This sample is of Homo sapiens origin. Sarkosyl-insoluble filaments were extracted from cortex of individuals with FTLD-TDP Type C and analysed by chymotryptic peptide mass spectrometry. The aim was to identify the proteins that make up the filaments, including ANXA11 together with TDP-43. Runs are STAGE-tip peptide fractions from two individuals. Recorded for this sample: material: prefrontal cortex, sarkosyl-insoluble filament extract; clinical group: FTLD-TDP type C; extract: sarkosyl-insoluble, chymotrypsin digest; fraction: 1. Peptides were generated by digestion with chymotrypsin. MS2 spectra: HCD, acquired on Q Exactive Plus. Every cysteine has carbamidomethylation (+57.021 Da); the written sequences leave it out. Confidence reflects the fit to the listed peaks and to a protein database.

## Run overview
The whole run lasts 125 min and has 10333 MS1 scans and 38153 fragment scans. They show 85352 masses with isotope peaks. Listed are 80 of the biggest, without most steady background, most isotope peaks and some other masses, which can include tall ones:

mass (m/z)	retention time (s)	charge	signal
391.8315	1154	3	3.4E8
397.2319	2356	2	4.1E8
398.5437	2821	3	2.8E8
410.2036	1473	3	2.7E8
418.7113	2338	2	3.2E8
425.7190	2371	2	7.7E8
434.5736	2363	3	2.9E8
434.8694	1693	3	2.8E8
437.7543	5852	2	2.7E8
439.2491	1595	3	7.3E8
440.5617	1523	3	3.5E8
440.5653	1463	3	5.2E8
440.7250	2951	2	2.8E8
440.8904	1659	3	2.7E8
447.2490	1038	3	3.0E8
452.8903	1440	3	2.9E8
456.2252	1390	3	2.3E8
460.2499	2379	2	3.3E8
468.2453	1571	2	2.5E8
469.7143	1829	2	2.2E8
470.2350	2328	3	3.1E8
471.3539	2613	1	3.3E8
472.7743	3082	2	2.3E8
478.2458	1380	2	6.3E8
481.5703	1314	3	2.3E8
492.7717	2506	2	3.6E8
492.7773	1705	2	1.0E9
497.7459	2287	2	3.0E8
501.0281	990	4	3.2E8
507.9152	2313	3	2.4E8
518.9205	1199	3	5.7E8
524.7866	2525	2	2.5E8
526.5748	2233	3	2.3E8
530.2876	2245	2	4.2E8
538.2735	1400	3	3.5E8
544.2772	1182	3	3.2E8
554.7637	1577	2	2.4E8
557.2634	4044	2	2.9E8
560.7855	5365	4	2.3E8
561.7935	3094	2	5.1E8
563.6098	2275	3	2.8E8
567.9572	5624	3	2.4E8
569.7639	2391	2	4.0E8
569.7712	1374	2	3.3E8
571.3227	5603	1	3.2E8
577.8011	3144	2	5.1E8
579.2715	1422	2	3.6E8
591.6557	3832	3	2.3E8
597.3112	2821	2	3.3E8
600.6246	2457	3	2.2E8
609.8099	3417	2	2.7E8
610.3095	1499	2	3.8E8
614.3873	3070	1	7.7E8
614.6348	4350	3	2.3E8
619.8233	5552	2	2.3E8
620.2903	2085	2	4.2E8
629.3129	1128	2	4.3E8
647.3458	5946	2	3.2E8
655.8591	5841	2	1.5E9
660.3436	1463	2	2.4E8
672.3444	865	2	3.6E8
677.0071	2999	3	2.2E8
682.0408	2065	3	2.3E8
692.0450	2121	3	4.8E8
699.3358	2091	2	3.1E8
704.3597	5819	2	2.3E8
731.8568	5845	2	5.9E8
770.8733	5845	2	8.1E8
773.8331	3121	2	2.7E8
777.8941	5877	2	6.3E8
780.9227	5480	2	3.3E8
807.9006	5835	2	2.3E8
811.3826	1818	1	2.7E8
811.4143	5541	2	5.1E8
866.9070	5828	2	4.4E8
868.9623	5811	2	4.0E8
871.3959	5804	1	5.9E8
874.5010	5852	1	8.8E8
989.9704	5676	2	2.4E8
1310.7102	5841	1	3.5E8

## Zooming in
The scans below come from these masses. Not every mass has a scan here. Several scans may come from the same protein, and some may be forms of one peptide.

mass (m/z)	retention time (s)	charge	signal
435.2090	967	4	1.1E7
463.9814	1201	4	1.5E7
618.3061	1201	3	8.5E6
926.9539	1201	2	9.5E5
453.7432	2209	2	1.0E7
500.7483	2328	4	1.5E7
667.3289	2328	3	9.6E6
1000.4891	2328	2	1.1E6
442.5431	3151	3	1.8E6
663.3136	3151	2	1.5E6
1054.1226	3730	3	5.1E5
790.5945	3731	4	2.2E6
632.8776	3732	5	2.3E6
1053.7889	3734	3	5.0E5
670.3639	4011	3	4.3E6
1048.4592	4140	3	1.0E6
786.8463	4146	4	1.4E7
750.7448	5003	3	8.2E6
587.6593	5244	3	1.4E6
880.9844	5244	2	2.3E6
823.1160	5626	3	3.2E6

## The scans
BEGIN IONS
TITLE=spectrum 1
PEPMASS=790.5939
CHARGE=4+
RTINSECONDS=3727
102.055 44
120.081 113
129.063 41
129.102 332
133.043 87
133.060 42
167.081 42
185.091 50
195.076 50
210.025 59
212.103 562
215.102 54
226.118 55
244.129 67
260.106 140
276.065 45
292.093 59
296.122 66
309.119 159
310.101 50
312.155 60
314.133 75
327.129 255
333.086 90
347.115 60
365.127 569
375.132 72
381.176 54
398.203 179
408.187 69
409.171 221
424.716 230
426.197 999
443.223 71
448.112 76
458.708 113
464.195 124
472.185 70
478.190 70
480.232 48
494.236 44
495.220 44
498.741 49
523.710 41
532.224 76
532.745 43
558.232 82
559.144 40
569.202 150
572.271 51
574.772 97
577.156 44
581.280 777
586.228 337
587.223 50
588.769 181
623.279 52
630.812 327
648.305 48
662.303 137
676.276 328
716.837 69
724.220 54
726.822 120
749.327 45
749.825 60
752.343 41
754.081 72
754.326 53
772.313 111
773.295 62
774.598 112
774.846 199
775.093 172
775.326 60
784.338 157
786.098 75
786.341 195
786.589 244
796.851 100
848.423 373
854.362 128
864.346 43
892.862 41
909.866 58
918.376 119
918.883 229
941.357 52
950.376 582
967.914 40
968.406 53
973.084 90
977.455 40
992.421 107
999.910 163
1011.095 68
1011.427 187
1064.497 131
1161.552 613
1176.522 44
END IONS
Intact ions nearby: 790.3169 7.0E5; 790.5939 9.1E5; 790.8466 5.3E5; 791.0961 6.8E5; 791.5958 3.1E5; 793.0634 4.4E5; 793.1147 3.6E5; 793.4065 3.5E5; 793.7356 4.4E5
Likeliest peptide: KDSAQRDDM(ox)IFEDCGDVPSEPKERGDF [99%]
Explained peaks: 102.055 (imm E), 120.081 (imm F), 133.043 (imm C(cam)), 167.081 (internal-PS-18), 185.091 (internal-PS), 215.102 (internal-DV), 226.118 (b2-18), 244.129 (b2), 276.065 (internal-DC), 312.155 (internal-DVP), 314.133 (b3-17), 333.086 (internal-DCG), 424.716 (y7(2+)), 448.112 (internal-DCGD), 458.708 (b8(2+)), 480.232 (y8-18(2+)), 494.236 (y4), 523.710 (b9-17(2+)), 532.224 (b9(2+)), 572.271 (y10-18(2+)), 581.280 (y10(2+)), 588.769 (b10(2+)), 623.279 (y5), 630.812 (y11(2+)), 662.303 (b11(2+)), 716.837 (y13(2+)), 726.822 (b12(2+)), 774.598 (precursor-64(4+)), 774.846 (precursor-64(4+) M+1), 775.093 (precursor-64(4+) M+2), 775.326 (b13-18(2+)), 784.338 (b13(2+)), 786.098 (precursor-18(4+)), 786.341 (precursor-17(4+)), 786.589 (precursor-17(4+) M+1), 796.851 (y14(2+)), 848.423 (y7), 854.362 (y15(2+)), 864.346 (b14(2+)), 892.862 (b15(2+)), 918.883 (y16(2+)), 950.376 (b16(2+)), 992.421 (y17(2+)), 999.910 (b17(2+)), 1011.095 (y26(3+)), 1011.427 (y26(3+) M+1), 1064.497 (y9), 1161.552 (y10), 1176.522 (b10)

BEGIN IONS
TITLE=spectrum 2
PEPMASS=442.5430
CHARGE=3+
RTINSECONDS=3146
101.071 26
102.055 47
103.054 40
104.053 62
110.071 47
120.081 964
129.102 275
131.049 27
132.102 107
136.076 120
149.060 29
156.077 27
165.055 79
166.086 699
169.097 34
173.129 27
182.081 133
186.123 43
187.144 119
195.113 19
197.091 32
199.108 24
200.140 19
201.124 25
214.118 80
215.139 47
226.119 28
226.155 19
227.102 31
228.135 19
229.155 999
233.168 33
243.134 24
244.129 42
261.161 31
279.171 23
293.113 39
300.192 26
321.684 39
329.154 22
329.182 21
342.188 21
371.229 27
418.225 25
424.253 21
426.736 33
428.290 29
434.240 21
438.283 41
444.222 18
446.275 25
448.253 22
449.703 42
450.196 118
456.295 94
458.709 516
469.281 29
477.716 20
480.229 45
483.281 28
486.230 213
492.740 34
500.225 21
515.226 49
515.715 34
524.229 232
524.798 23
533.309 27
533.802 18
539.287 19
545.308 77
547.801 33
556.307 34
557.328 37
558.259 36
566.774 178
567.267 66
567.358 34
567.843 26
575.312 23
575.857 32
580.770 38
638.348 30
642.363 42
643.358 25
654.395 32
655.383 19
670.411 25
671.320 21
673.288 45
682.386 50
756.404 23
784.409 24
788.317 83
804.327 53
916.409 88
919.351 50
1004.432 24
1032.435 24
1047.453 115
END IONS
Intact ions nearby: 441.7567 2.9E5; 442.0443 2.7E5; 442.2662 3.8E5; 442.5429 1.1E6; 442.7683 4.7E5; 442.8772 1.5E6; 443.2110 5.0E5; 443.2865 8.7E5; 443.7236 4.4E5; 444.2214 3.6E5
Likeliest peptide: KDSAQRDDMIF [90%]
Explained peaks: 101.071 (imm Q), 104.053 (imm M), 120.081 (imm F), 166.086 (y1), 226.119 (b2-18), 227.102 (b2-17), 244.129 (b2), 261.161 (y2-18), 279.171 (y2), 449.703 (b8-18(2+)), 450.196 (b8-17(2+)), 458.709 (b8(2+)), 515.226 (b9-18(2+)), 515.715 (b9-17(2+)), 524.229 (b9(2+)), 580.770 (b10(2+)), 916.409 (b8), 1047.453 (b9)

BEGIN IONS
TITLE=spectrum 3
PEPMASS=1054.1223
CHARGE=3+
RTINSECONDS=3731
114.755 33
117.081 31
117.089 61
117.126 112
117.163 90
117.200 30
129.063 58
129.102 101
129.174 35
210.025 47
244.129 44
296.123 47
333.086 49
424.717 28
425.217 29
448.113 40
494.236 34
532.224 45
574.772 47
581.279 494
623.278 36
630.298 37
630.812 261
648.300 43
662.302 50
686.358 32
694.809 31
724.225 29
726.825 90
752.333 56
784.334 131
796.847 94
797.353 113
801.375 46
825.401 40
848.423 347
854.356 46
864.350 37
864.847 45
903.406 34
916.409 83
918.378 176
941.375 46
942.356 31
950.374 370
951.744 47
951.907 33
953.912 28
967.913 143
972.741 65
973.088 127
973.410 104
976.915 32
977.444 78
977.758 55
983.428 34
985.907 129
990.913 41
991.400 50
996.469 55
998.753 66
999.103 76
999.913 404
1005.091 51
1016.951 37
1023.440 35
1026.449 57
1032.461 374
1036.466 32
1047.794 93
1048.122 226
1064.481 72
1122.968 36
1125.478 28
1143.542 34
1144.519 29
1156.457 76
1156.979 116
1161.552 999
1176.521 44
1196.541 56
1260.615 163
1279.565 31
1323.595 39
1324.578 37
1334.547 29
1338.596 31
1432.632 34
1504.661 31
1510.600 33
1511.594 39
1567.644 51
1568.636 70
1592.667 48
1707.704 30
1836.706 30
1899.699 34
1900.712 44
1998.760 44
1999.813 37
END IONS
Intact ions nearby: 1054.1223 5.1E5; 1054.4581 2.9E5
Likeliest peptide: KDSAQRDDM(ox)IFEDCGDVPSEPKERGDF at M+1 [99%]
Explained peaks: 244.129 (b2), 333.086 (internal-DCG), 424.717 (y7(2+)), 425.217 (y7(2+) M+1), 448.113 (internal-DCGD), 494.236 (y4), 532.224 (b9(2+)), 581.279 (y10(2+)), 623.278 (y5), 630.812 (y11(2+)), 662.302 (b11(2+)), 686.358 (b6), 726.825 (b12(2+)), 784.334 (b13(2+)), 796.847 (y14(2+)), 797.353 (y14(2+) M+1), 801.375 (b7), 848.423 (y7), 854.356 (y15(2+)), 864.350 (b14(2+)), 864.847 (b14(2+) M+1), 916.409 (b8), 941.375 (b16-18(2+)), 950.374 (b16(2+)), 983.428 (y17-18(2+)), 990.913 (b17-18(2+)), 991.400 (b17-17(2+)), 999.913 (b17(2+)), 1032.461 (precursor-64(3+)), 1047.794 (precursor-18(3+)), 1048.122 (precursor-17(3+)), 1064.481 (y9), 1143.542 (y10-18), 1144.519 (y10-17), 1156.457 (b20(2+)), 1161.552 (y10), 1176.521 (b10), 1260.615 (y11), 1323.595 (b11), 1324.578 (b23-18(2+)), 1567.644 (b13), 1568.636 (b13 M+1), 1707.704 (y15)

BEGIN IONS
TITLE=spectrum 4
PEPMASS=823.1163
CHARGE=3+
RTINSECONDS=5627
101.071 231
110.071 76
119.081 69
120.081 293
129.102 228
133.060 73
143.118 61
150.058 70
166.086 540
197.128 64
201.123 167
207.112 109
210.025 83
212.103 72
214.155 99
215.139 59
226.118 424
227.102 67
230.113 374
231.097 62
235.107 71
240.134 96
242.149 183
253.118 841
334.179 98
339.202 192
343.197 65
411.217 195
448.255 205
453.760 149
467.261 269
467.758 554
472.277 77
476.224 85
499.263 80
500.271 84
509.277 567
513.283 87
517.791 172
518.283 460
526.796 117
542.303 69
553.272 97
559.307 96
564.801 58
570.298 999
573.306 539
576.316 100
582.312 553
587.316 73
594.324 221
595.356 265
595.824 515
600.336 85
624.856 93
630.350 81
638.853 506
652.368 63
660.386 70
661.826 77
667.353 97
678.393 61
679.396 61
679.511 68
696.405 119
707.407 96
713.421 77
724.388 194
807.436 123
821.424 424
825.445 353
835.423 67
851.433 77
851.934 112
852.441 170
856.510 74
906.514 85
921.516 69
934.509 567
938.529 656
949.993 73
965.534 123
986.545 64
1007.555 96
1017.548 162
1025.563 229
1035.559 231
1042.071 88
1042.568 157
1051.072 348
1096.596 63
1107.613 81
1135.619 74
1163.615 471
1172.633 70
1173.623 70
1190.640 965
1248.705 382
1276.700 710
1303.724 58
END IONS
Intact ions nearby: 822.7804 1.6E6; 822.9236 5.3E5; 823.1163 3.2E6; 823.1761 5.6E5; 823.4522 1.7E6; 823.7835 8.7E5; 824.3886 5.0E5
Likeliest peptide: QDRVAPPGLTQIPQIQKTEISF at M+1 [95%]
Explained peaks: 101.071 (a1), 120.081 (imm F), 166.086 (y1), 197.128 (internal-LT-18), 201.123 (internal-IS), 212.103 (internal-TQ-18), 214.155 (internal-QI-28), 215.139 (internal-LT), 226.118 (internal-PQ), 230.113 (internal-TQ), 231.097 (internal-TE), 235.107 (y2-18), 242.149 (internal-QI), 253.118 (y2), 334.179 (b6(2+)), 339.202 (internal-QIP), 343.197 (internal-LTQ), 411.217 (b8(2+)), 467.261 (internal-QIPQ), 467.758 (b9(2+)), 472.277 (internal-KTEI), 499.263 (b4), 500.271 (b4 M+1), 509.277 (b10-18(2+)), 518.283 (b10(2+)), 542.303 (a5), 553.272 (b5-17), 570.298 (b5), 573.306 (b11-18(2+)), 582.312 (b11(2+)), 587.316 (y10-17(2+)), 594.324 (internal-PPGLTQ), 595.356 (internal-PQIQK), 595.824 (y10(2+)), 638.853 (b12(2+)), 652.368 (y11(2+)), 667.353 (b6), 696.405 (internal-PQIQKT), 724.388 (y6), 821.424 (b8), 835.423 (y7-17), 852.441 (y7), 906.514 (a9), 934.509 (b9), 965.534 (y8), 986.545 (b18(2+)), 1007.555 (a10), 1017.548 (b10-18), 1025.563 (y19-17(2+)), 1035.559 (b10), 1042.071 (b19-18(2+)), 1042.568 (b19-17(2+)), 1051.072 (b19(2+)), 1107.613 (b20(2+)), 1135.619 (a11), 1163.615 (b11), 1172.633 (y10-18), 1173.623 (y10-17), 1190.640 (y10), 1248.705 (a12), 1276.700 (b12), 1303.724 (y11)

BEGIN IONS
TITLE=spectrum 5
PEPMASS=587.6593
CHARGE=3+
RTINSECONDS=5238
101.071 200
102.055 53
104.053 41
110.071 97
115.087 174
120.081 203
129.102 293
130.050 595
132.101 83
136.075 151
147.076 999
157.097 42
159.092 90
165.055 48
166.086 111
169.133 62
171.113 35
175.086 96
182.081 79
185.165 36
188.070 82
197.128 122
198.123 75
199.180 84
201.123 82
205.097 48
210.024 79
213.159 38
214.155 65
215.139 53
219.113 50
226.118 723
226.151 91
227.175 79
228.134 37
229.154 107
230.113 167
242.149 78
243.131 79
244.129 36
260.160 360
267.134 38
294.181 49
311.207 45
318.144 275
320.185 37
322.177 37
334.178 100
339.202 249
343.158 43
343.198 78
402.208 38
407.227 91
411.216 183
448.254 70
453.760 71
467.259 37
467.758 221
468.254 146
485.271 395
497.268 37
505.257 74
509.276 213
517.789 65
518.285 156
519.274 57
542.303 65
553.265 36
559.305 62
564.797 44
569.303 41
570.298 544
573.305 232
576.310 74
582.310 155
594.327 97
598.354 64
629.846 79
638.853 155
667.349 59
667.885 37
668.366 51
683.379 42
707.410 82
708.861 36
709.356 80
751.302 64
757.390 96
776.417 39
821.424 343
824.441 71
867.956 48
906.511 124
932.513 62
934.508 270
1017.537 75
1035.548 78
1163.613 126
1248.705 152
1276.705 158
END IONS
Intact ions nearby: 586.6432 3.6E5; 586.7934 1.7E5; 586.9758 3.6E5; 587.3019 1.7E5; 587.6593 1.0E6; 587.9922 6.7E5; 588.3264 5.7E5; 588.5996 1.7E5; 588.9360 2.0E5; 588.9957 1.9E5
Likeliest peptide: QDRVAPPGLTQIPQIQ [99%]
Explained peaks: 101.071 (a1), 130.050 (y1-17), 147.076 (y1), 171.113 (internal-VA), 197.128 (internal-LT-18), 198.123 (internal-PQ-28), 215.139 (internal-LT), 226.118 (internal-PQ), 230.113 (internal-TQ), 242.149 (y2-18), 243.131 (y2-17), 260.160 (y2), 334.178 (b6(2+)), 339.202 (internal-QIP), 343.198 (internal-LTQ), 402.208 (b8-18(2+)), 411.216 (b8(2+)), 467.259 (y4-18), 467.758 (b9(2+)), 485.271 (y4), 497.268 (internal-PGLTQ), 509.276 (b10-18(2+)), 518.285 (b10(2+)), 542.303 (a5), 570.298 (b5), 573.305 (b11-18(2+)), 582.310 (b11(2+)), 594.327 (internal-PPGLTQ), 598.354 (y5), 629.846 (b12-18(2+)), 638.853 (b12(2+)), 667.349 (b6), 821.424 (b8), 906.511 (a9), 934.508 (b9), 1017.537 (b10-18), 1035.548 (b10), 1163.613 (b11), 1248.705 (a12), 1276.705 (b12)

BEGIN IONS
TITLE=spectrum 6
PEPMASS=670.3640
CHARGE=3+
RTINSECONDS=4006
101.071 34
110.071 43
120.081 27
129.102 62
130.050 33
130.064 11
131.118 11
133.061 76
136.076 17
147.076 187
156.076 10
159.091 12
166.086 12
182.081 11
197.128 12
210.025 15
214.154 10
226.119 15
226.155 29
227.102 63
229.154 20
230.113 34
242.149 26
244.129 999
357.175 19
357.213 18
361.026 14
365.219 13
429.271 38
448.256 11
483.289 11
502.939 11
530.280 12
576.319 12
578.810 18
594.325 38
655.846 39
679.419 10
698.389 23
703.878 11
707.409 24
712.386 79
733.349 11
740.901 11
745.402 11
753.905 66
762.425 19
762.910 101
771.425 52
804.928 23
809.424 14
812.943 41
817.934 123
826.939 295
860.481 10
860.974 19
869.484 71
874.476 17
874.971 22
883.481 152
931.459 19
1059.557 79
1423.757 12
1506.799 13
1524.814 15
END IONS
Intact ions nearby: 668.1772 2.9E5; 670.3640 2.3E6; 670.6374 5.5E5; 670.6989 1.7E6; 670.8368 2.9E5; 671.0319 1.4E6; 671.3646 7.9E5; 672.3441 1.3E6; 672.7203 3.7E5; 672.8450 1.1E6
Likeliest peptide: KPTYQDRVAPPGLTQIPQ [99%]
Explained peaks: 101.071 (imm Q), 130.050 (y1-17), 136.076 (imm Y), 147.076 (y1), 214.154 (internal-QI-28), 226.119 (y2-18), 226.155 (b2), 227.102 (y2-17), 230.113 (internal-TQ), 242.149 (internal-QI), 244.129 (y2), 357.213 (y3), 365.219 (internal-VAPP), 530.280 (b9(2+)), 578.810 (b10(2+)), 594.325 (internal-PPGLTQ), 655.846 (b12(2+)), 703.878 (b13-17(2+)), 712.386 (b13(2+)), 733.349 (b6), 753.905 (b14-18(2+)), 762.910 (b14(2+)), 817.934 (b15-18(2+)), 826.939 (b15(2+)), 874.476 (b16-18(2+)), 874.971 (b16-17(2+)), 883.481 (b16(2+)), 1059.557 (b9), 1423.757 (b13), 1506.799 (b14-18), 1524.814 (b14)

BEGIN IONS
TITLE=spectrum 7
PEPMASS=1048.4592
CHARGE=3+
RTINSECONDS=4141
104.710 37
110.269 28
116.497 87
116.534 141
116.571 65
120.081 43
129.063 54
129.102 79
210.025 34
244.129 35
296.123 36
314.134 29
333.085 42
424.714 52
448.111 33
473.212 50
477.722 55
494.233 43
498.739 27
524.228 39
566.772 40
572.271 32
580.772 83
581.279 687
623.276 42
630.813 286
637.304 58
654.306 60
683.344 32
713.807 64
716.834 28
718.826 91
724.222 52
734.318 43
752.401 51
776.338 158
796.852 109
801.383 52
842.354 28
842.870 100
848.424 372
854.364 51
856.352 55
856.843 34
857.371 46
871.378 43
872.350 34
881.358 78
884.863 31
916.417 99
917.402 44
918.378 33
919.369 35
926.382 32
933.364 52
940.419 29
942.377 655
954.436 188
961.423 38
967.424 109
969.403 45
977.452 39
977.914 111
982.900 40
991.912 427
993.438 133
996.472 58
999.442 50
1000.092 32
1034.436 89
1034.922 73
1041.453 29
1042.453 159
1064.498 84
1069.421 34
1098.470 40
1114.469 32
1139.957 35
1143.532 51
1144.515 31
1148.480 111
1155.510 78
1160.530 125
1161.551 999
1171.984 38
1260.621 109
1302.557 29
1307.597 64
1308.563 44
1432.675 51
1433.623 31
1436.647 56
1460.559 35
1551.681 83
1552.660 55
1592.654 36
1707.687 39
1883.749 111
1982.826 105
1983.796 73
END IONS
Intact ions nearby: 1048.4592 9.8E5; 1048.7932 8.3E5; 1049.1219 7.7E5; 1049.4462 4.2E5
Against scan 1, the neutral mass is about 15.99 Da lighter. The peaks in common include that scan's y7(2+), y9, y10, y10(2+), y11(2+), y13(2+), y14(2+) and y15(2+). Shifted by that mass, divided by the ion's charge: scan 1's b9(2+) to 524.228, b10 to 1160.530, b10(2+) to 580.772, b11(2+) to 654.306, b12(2+) to 718.826.
Likeliest peptide: KDSAQRDDMIFEDCGDVPSEPKERGDF [99%]
Explained peaks: 120.081 (imm F), 244.129 (b2), 314.134 (b3-17), 333.085 (internal-DCG), 424.714 (y7(2+)), 448.111 (internal-DCGD), 494.233 (y4), 524.228 (b9(2+)), 572.271 (y10-18(2+)), 580.772 (b10(2+)), 581.279 (y10(2+)), 623.276 (y5), 630.813 (y11(2+)), 654.306 (b11(2+)), 683.344 (internal-PKERGD), 716.834 (y13(2+)), 718.826 (b12(2+)), 776.338 (b13(2+)), 796.852 (y14(2+)), 801.383 (b7), 848.424 (y7), 854.364 (y15(2+)), 856.352 (b14(2+)), 884.863 (b15(2+)), 916.417 (b8), 933.364 (b16-18(2+)), 942.377 (b16(2+)), 967.424 (y25(3+)), 982.900 (b17-18(2+)), 991.912 (b17(2+)), 1042.453 (precursor-18(3+)), 1064.498 (y9), 1114.469 (y19(2+)), 1139.957 (b20-17(2+)), 1144.515 (y10-17), 1148.480 (b20(2+)), 1160.530 (b10), 1161.551 (y10), 1171.984 (y20(2+)), 1260.621 (y11), 1307.597 (b11), 1432.675 (y13), 1436.647 (b12), 1551.681 (b13), 1883.749 (b16), 1982.826 (b17)

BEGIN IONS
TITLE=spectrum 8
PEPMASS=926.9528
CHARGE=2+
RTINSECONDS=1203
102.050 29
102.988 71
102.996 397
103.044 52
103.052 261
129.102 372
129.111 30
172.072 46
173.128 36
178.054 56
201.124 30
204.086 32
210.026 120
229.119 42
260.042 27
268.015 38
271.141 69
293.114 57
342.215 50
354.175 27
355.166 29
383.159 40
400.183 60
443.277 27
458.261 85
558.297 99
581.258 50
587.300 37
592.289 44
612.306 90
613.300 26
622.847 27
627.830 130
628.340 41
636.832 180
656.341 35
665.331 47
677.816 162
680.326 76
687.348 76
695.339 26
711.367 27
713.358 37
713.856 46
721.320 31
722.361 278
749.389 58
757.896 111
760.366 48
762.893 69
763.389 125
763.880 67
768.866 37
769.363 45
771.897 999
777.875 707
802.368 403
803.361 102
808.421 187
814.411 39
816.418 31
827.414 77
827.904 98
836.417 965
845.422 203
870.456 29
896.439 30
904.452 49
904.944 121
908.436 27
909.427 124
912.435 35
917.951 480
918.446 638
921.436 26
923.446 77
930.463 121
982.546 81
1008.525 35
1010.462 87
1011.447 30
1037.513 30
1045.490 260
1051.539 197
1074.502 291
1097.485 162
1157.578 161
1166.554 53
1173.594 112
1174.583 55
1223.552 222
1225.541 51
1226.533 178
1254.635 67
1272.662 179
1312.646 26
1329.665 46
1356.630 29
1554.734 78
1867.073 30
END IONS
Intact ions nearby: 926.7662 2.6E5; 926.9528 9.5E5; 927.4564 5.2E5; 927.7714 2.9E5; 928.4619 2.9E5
Likeliest peptide: TGKRDEDKDKVGNVEY [99%]
Explained peaks: 172.072 (internal-GN), 201.124 (internal-VE-28), 229.119 (internal-VE), 271.141 (internal-VGN), 293.114 (y2-18), 400.183 (internal-GNVE), 443.277 (b4), 558.297 (b5), 581.258 (y5), 587.300 (b10(2+)), 627.830 (b11-18(2+)), 636.832 (b11(2+)), 656.341 (b12-18(2+)), 665.331 (b12(2+)), 680.326 (y6), 687.348 (b6), 713.358 (b13-18(2+)), 713.856 (b13-17(2+)), 722.361 (b13(2+)), 762.893 (b14-18(2+)), 763.389 (b14-17(2+)), 771.897 (b14(2+)), 802.368 (b7), 808.421 (y7), 827.414 (b15-18(2+)), 827.904 (b15-17(2+)), 836.417 (b15(2+)), 917.951 (precursor-18(2+)), 918.446 (precursor-17(2+)), 923.446 (y8), 930.463 (b8), 1045.490 (b9), 1051.539 (y9), 1166.554 (y10), 1173.594 (b10), 1254.635 (b11-18), 1272.662 (b11), 1312.646 (b12-17), 1329.665 (b12)

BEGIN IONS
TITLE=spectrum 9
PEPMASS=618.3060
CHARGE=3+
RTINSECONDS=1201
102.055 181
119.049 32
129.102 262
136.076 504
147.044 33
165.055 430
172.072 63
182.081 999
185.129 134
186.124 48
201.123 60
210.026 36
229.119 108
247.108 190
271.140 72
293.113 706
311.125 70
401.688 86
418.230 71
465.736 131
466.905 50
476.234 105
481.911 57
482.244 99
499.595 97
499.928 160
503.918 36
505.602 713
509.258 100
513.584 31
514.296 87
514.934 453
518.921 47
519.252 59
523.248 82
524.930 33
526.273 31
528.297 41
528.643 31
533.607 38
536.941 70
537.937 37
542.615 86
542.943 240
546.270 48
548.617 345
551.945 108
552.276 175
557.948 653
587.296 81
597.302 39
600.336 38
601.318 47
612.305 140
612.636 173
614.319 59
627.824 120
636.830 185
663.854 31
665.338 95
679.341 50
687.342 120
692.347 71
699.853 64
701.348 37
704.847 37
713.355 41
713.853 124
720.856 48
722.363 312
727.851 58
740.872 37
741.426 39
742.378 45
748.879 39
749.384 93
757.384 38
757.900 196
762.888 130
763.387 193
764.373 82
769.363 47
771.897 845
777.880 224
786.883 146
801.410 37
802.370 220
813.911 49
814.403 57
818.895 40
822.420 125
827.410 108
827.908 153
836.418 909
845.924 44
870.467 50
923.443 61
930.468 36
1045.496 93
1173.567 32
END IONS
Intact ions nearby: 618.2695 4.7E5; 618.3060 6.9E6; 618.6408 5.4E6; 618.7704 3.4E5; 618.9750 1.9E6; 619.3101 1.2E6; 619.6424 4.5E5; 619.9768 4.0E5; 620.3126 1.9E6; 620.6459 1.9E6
The same neutral mass as scan 8, in a different charge state and at about the same time. The peaks in common include that scan's b9, b10(2+), b11(2+), b12(2+), b13(2+), b14(2+), b15(2+) and y8.
Likeliest peptide: TGKRDEDKDKVGNVEY [99%]
Explained peaks: 102.055 (imm E), 136.076 (imm Y), 172.072 (internal-GN), 182.081 (y1), 186.124 (internal-GK), 201.123 (internal-VE-28), 229.119 (internal-VE), 271.140 (b5-17(2+)), 293.113 (y2-18), 311.125 (y2), 401.688 (b7(2+)), 465.736 (b8(2+)), 523.248 (b9(2+)), 526.273 (y9(2+)), 587.296 (b10(2+)), 612.305 (precursor-18(3+)), 612.636 (precursor-17(3+)), 627.824 (b11-18(2+)), 636.830 (b11(2+)), 665.338 (b12(2+)), 687.342 (b6), 713.355 (b13-18(2+)), 713.853 (b13-17(2+)), 722.363 (b13(2+)), 762.888 (b14-18(2+)), 763.387 (b14-17(2+)), 771.897 (b14(2+)), 802.370 (b7), 827.410 (b15-18(2+)), 827.908 (b15-17(2+)), 836.418 (b15(2+)), 923.443 (y8), 930.468 (b8), 1045.496 (b9)

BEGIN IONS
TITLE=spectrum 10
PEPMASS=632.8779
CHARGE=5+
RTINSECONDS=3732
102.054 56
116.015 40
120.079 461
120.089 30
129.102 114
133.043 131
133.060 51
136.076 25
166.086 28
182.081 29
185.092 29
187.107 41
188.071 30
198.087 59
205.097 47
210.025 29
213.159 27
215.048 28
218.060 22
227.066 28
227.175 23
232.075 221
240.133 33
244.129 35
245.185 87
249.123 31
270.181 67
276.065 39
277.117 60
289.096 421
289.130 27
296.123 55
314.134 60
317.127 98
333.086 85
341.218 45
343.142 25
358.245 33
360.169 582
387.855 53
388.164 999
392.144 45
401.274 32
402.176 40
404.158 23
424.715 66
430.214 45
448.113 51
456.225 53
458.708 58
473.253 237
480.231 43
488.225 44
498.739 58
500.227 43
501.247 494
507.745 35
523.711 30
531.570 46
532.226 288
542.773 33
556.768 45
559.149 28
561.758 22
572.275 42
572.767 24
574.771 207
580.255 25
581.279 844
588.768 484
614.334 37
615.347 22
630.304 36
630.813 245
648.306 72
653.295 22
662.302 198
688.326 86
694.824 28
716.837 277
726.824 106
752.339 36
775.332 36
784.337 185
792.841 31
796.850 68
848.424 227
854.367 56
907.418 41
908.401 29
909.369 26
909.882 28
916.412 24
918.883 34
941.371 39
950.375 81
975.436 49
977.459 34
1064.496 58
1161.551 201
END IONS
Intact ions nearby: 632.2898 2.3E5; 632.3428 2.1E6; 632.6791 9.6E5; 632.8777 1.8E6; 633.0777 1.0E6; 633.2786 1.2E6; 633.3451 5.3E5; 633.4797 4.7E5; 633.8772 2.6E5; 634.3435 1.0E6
Likeliest peptide: KDSAQRDDM(ox)IFEDCGDVPSEPKERGDF at M+1 [99%]
Explained peaks: 102.054 (imm E), 120.079 (imm F), 133.043 (imm C(cam)), 166.086 (y1), 185.092 (internal-PS), 218.060 (internal-CG), 244.129 (b2), 249.123 (internal-FE-28), 276.065 (internal-DC), 277.117 (internal-FE), 314.134 (b3-17), 333.086 (internal-DCG), 387.855 (y10(3+)), 392.144 (internal-FED), 424.715 (y7(2+)), 448.113 (internal-DCGD), 458.708 (b8(2+)), 480.231 (y8-18(2+)), 523.711 (b9-17(2+)), 531.570 (y14(3+)), 532.226 (b9(2+)), 572.275 (y10-18(2+)), 572.767 (y10-17(2+)), 580.255 (b10-17(2+)), 581.279 (y10(2+)), 588.768 (b10(2+)), 630.813 (y11(2+)), 653.295 (b11-18(2+)), 662.302 (b11(2+)), 688.326 (y12(2+)), 716.837 (y13(2+)), 726.824 (b12(2+)), 775.332 (b13-18(2+)), 784.337 (b13(2+)), 796.850 (y14(2+)), 848.424 (y7), 854.367 (y15(2+)), 909.882 (y16-18(2+)), 916.412 (b8), 918.883 (y16(2+)), 941.371 (b16-18(2+)), 950.375 (b16(2+)), 977.459 (y8), 1064.496 (y9), 1161.551 (y10)

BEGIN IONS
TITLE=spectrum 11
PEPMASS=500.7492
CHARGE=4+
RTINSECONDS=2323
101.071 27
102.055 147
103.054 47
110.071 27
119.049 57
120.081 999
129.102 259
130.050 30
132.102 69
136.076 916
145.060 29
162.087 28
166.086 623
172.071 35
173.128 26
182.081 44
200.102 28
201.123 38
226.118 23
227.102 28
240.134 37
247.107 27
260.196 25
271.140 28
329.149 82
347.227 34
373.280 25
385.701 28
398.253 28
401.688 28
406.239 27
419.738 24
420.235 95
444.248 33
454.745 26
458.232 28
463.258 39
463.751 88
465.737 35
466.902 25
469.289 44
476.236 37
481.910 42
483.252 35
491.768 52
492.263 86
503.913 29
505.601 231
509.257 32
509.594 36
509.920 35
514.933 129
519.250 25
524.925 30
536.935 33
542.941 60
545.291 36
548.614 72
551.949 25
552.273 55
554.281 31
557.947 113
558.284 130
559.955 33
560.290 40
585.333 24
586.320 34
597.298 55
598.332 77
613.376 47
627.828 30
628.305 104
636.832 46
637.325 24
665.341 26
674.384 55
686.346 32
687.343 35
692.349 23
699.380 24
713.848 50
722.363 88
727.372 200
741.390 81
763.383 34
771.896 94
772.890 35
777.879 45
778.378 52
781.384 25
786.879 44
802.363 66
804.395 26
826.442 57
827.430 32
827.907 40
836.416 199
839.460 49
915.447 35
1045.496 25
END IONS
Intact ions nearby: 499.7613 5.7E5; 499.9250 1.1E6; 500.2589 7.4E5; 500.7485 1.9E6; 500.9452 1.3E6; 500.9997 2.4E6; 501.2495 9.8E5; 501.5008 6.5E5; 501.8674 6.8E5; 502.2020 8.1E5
Against scan 9, this peptide measures about 147.07 Da heavier. Shared peaks include scan 9's b7(2+), b8(2+), b9, b11(2+), b12(2+), b13(2+), b14(2+) and b15(2+). Shifted by that mass: that scan's y1 to 329.149 (y2 here).
Likeliest peptide: TGKRDEDKDKVGNVEYF [99%]
Explained peaks: 102.055 (imm E), 120.081 (imm F), 136.076 (imm Y), 166.086 (y1), 172.071 (internal-GN), 271.140 (b5-17(2+)), 329.149 (y2), 401.688 (b7(2+)), 465.737 (b8(2+)), 481.910 (b13(3+)), 514.933 (b14(3+)), 557.947 (b15(3+)), 558.284 (b15(3+) M+1), 627.828 (b11-18(2+)), 636.832 (b11(2+)), 665.341 (b12(2+)), 687.343 (b6), 713.848 (b13-17(2+)), 722.363 (b13(2+)), 763.383 (b14-17(2+)), 771.896 (b14(2+)), 802.363 (b7), 827.907 (b15-17(2+)), 836.416 (b15(2+)), 1045.496 (b9)

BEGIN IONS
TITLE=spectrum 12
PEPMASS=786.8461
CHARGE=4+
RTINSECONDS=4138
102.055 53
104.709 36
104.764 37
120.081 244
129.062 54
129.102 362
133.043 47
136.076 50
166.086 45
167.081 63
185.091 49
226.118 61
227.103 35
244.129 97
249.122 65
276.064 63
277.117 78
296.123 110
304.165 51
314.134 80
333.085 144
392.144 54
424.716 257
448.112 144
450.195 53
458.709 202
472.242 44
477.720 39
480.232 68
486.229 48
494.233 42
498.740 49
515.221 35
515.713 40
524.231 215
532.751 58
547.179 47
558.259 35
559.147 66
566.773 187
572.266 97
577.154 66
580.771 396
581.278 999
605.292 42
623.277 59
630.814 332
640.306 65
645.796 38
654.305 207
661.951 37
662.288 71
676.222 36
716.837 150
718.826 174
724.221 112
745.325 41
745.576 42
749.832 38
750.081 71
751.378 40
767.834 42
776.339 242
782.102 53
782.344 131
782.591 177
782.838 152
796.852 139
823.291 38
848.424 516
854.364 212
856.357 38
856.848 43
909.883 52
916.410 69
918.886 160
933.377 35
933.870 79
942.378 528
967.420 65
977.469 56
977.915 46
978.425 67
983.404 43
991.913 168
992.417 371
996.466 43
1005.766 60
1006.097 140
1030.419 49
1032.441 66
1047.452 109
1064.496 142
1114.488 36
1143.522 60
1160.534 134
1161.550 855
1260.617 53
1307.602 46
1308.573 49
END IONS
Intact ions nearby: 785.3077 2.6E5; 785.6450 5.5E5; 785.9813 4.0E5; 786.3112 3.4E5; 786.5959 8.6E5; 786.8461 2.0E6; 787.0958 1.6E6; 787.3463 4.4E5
Likeliest peptide: KDSAQRDDMIFEDCGDVPSEPKERGDF at M+1 [99%]
Explained peaks: 102.055 (imm E), 120.081 (imm F), 133.043 (imm C(cam)), 166.086 (y1), 167.081 (internal-PS-18), 185.091 (internal-PS), 226.118 (b2-18), 227.103 (b2-17), 244.129 (b2), 249.122 (internal-FE-28), 276.064 (internal-DC), 277.117 (internal-FE), 314.134 (b3-17), 333.085 (internal-DCG), 392.144 (internal-FED), 424.716 (y7(2+)), 448.112 (internal-DCGD), 450.195 (b8-17(2+)), 458.709 (b8(2+)), 480.232 (y8-18(2+)), 494.233 (y4), 515.221 (b9-18(2+)), 515.713 (b9-17(2+)), 524.231 (b9(2+)), 532.751 (y9(2+)), 580.771 (b10(2+)), 581.278 (y10(2+)), 623.277 (y5), 630.814 (y11(2+)), 645.796 (b11-17(2+)), 654.305 (b11(2+)), 661.951 (y17(3+)), 662.288 (y17(3+) M+1), 716.837 (y13(2+)), 718.826 (b12(2+)), 751.378 (y6), 776.339 (b13(2+)), 782.344 (precursor-17(4+)), 782.591 (precursor-17(4+) M+1), 782.838 (precursor-17(4+) M+2), 796.852 (y14(2+)), 848.424 (y7), 854.364 (y15(2+)), 856.357 (b14(2+)), 909.883 (y16-18(2+)), 916.410 (b8), 918.886 (y16(2+)), 933.377 (b16-18(2+)), 933.870 (b16-17(2+)), 942.378 (b16(2+)), 967.420 (y25(3+)), 977.469 (y8), 983.404 (b17-17(2+)), 991.913 (b17(2+)), 992.417 (y17(2+)), 1005.766 (y26(3+)), 1006.097 (y26(3+) M+1), 1030.419 (b9-17), 1047.452 (b9), 1064.496 (y9), 1114.488 (y19(2+)), 1160.534 (b10), 1161.550 (y10), 1260.617 (y11), 1307.602 (b11)

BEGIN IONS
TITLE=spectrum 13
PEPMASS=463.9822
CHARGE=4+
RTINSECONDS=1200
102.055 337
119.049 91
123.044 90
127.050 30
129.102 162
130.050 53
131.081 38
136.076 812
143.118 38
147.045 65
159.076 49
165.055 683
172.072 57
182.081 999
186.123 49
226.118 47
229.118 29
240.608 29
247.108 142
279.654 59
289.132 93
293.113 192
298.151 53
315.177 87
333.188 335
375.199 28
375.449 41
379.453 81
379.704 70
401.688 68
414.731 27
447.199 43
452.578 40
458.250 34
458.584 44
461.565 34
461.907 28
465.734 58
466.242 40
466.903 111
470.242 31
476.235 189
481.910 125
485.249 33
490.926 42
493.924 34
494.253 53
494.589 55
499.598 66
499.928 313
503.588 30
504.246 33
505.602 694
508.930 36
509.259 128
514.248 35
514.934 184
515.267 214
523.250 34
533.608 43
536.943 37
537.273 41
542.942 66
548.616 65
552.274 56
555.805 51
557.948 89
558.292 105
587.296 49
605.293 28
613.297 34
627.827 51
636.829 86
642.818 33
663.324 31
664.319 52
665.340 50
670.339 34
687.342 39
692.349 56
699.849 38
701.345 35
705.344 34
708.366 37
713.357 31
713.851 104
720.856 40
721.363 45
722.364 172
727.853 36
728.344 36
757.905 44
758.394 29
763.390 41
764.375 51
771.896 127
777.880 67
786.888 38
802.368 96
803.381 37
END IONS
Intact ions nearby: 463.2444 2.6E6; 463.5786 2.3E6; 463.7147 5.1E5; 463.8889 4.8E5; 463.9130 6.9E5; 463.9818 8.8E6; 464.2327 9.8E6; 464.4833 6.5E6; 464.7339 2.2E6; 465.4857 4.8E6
The same neutral mass as scan 9, at another charge and at about the same time. Shared peaks include that scan's b8(2+), b9(2+), b10(2+), b11(2+), b12(2+), b13(2+), b14(2+) and y1.
Likeliest peptide: TGKRDEDKDKVGNVEY [99%]
Explained peaks: 102.055 (imm E), 131.081 (a2), 136.076 (imm Y), 159.076 (b2), 182.081 (y1), 279.654 (b5(2+)), 293.113 (y2-18), 401.688 (b7(2+)), 465.734 (b8(2+)), 481.910 (b13(3+)), 514.248 (b9-18(2+)), 514.934 (b14(3+)), 515.267 (b14(3+) M+1), 523.250 (b9(2+)), 557.948 (b15(3+)), 587.296 (b10(2+)), 627.827 (b11-18(2+)), 636.829 (b11(2+)), 665.340 (b12(2+)), 687.342 (b6), 713.357 (b13-18(2+)), 713.851 (b13-17(2+)), 722.364 (b13(2+)), 763.390 (b14-17(2+)), 771.896 (b14(2+)), 802.368 (b7)

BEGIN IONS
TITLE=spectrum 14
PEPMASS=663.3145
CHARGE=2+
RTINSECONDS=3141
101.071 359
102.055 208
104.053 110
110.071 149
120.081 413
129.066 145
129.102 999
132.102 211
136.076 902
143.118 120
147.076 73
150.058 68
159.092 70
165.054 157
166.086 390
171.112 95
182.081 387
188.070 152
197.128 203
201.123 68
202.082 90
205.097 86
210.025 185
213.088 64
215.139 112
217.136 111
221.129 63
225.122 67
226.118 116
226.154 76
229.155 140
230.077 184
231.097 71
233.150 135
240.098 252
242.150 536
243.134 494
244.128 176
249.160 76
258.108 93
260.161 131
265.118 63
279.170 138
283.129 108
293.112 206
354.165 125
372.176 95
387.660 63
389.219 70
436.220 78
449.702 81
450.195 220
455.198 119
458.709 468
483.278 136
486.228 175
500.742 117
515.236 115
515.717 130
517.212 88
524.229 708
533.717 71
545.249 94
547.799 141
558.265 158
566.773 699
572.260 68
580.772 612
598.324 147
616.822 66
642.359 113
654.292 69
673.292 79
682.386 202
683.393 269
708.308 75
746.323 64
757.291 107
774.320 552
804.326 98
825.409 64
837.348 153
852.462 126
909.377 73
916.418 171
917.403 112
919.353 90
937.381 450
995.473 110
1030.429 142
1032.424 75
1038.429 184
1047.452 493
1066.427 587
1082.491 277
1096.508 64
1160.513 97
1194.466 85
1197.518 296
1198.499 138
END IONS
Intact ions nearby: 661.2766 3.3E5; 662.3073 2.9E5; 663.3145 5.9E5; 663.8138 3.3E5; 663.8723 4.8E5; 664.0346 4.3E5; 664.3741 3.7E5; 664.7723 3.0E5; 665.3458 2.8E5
The same neutral mass as scan 2, in a different charge state and at about the same time. Shared peaks include that scan's b2, b8, b8(2+), b9, b9(2+), b10(2+), y1 and y2.
Likeliest peptide: KDSAQRDDMIF [90%]
Explained peaks: 101.071 (imm Q), 104.053 (imm M), 120.081 (imm F), 166.086 (y1), 226.118 (b2-18), 244.128 (b2), 279.170 (y2), 449.702 (b8-18(2+)), 450.195 (b8-17(2+)), 458.709 (b8(2+)), 515.717 (b9-17(2+)), 524.229 (b9(2+)), 572.260 (b10-17(2+)), 580.772 (b10(2+)), 916.418 (b8), 1030.429 (b9-17), 1047.452 (b9), 1082.491 (y9), 1197.518 (y10)
Apparently also in the isolation window: NDMRQEYEQL [z=2] - 132.102 (y1), 230.077 (b2), 260.161 (y2), 774.320 (b6), 937.381 (b7), 1066.427 (b8), 1096.508 (y8)

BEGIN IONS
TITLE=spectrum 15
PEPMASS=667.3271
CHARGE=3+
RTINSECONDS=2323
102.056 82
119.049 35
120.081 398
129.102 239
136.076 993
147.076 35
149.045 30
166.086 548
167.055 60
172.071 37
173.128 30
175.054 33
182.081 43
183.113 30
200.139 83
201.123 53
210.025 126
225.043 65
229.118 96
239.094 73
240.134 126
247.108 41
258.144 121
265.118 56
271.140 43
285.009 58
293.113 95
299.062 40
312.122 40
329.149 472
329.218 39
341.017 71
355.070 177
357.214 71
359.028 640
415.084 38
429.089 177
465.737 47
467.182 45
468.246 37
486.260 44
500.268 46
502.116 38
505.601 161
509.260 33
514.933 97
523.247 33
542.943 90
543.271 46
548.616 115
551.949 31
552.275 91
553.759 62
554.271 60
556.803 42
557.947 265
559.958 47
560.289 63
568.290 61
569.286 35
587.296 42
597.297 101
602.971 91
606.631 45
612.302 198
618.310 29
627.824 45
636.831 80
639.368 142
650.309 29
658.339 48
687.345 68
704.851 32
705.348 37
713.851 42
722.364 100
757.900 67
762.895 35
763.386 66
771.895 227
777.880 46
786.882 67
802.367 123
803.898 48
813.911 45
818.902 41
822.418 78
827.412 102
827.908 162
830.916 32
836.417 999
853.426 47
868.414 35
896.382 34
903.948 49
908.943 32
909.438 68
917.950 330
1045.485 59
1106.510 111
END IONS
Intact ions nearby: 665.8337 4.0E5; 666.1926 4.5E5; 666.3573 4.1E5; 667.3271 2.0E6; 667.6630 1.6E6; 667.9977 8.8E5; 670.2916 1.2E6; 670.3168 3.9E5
The same neutral mass as scan 11, in a different charge state and at about the same time. Recurring here: scan 11's b8(2+), b9, b11(2+), b13(2+), b14(2+), b15(2+), y1 and y2.
Likeliest peptide: TGKRDEDKDKVGNVEYF [99%]
Explained peaks: 102.056 (imm E), 120.081 (imm F), 136.076 (imm Y), 166.086 (y1), 172.071 (internal-GN), 201.123 (internal-VE-28), 229.118 (internal-VE), 265.118 (internal-EY-28), 271.140 (b5-17(2+)), 293.113 (internal-EY), 329.149 (y2), 465.737 (b8(2+)), 523.247 (b9(2+)), 587.296 (b10(2+)), 627.824 (b11-18(2+)), 636.831 (b11(2+)), 687.345 (b6), 713.851 (b13-17(2+)), 722.364 (b13(2+)), 762.895 (b14-18(2+)), 763.386 (b14-17(2+)), 771.895 (b14(2+)), 802.367 (b7), 827.412 (b15-18(2+)), 827.908 (b15-17(2+)), 836.417 (b15(2+)), 908.943 (b16-18(2+)), 909.438 (b16-17(2+)), 917.950 (b16(2+)), 1045.485 (b9)

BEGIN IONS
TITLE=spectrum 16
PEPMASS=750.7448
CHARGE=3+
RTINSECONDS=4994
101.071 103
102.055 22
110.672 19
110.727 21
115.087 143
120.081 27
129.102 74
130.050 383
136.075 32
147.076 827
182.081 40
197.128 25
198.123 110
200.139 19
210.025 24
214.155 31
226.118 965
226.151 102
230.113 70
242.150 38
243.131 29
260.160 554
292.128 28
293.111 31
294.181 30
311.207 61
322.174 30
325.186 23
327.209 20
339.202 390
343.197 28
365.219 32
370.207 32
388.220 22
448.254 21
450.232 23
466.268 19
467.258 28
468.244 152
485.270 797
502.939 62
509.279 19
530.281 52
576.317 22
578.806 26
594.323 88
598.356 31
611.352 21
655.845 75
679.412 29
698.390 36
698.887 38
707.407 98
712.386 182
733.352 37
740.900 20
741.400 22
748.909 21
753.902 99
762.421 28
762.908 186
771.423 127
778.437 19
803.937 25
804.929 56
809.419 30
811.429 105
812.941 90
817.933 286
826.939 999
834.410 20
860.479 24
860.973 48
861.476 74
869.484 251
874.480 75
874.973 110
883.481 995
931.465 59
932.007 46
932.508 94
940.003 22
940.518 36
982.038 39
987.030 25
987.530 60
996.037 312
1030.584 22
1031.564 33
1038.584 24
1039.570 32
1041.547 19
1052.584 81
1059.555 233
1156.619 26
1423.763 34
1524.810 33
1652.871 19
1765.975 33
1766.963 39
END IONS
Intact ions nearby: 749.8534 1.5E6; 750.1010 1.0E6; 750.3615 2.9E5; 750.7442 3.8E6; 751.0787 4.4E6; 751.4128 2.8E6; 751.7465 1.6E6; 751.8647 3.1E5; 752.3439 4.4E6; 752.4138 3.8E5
Relative to scan 6, this peptide measures about 241.14 Da heavier. Recurring here: scan 6's b12(2+), b13, b13(2+), b14, b14(2+), b15(2+), b16(2+) and y1. Shifted by that mass: scan 6's y2 to 485.270 (y4 here), y3 to 598.356 (y5 here).
Likeliest peptide: KPTYQDRVAPPGLTQIPQIQ [99%]
Explained peaks: 101.071 (imm Q), 130.050 (y1-17), 136.075 (imm Y), 147.076 (y1), 198.123 (internal-PQ-28), 226.118 (internal-PQ), 226.151 (b2), 230.113 (internal-TQ), 242.150 (y2-18), 243.131 (y2-17), 260.160 (y2), 292.128 (internal-YQ), 325.186 (internal-LTQ-18), 339.202 (internal-QIP), 343.197 (internal-LTQ), 365.219 (internal-VAPP), 370.207 (y3-18), 388.220 (y3), 466.268 (internal-PPGLT), 467.258 (y4-18), 468.244 (y4-17), 485.270 (y4), 530.281 (b9(2+)), 578.806 (b10(2+)), 594.323 (internal-PPGLTQ), 598.356 (y5), 655.845 (b12(2+)), 712.386 (b13(2+)), 733.352 (b6), 753.902 (b14-18(2+)), 762.908 (b14(2+)), 817.933 (b15-18(2+)), 826.939 (b15(2+)), 874.480 (b16-18(2+)), 874.973 (b16-17(2+)), 883.481 (b16(2+)), 932.007 (b17(2+)), 932.508 (b17(2+) M+1), 987.030 (b18-18(2+)), 987.530 (b18-17(2+)), 996.037 (b18(2+)), 1031.564 (a9), 1041.547 (b9-18), 1052.584 (b19(2+)), 1059.555 (b9), 1156.619 (b10), 1423.763 (b13), 1524.810 (b14), 1652.871 (b15)

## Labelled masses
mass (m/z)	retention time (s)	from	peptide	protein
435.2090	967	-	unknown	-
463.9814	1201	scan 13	TGKRDEDKDKVGNVEY	ATP1B1
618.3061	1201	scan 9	TGKRDEDKDKVGNVEY	ATP1B1
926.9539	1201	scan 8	TGKRDEDKDKVGNVEY	ATP1B1
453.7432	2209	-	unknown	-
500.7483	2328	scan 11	TGKRDEDKDKVGNVEYF	ATP1B1
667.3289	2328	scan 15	TGKRDEDKDKVGNVEYF	ATP1B1
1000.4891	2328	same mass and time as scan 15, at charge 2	TGKRDEDKDKVGNVEYF	ATP1B1
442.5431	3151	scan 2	KDSAQRDDMIF	ATP1B1
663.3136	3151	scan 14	KDSAQRDDMIF	ATP1B1
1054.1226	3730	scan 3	KDSAQRDDM(ox)IFEDCGDVPSEPKERGDF at M+1	ATP1B1
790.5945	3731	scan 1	KDSAQRDDM(ox)IFEDCGDVPSEPKERGDF	ATP1B1
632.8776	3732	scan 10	KDSAQRDDM(ox)IFEDCGDVPSEPKERGDF at M+1	ATP1B1
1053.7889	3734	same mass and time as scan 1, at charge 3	KDSAQRDDM(ox)IFEDCGDVPSEPKERGDF	ATP1B1
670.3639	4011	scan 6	KPTYQDRVAPPGLTQIPQ	ATP1B1
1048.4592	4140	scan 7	KDSAQRDDMIFEDCGDVPSEPKERGDF	ATP1B1
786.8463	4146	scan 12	KDSAQRDDMIFEDCGDVPSEPKERGDF at M+1	ATP1B1
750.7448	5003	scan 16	KPTYQDRVAPPGLTQIPQIQ	ATP1B1
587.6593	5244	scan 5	QDRVAPPGLTQIPQIQ	ATP1B1
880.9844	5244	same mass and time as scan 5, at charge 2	QDRVAPPGLTQIPQIQ	ATP1B1
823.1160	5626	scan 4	QDRVAPPGLTQIPQIQKTEISF at M+1	ATP1B1

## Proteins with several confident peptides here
- Scans 1, 2, 3, 4, 5, 6, 7, 8, 9, 10, 11, 12, 13, 14, 15 and 16: 8 peptides of Sodium/potassium-transporting ATPase subunit beta-1 (ATP1B1, P05026). These scans cover residues 65-90, 113-139 and 214-230 of its 303 residues.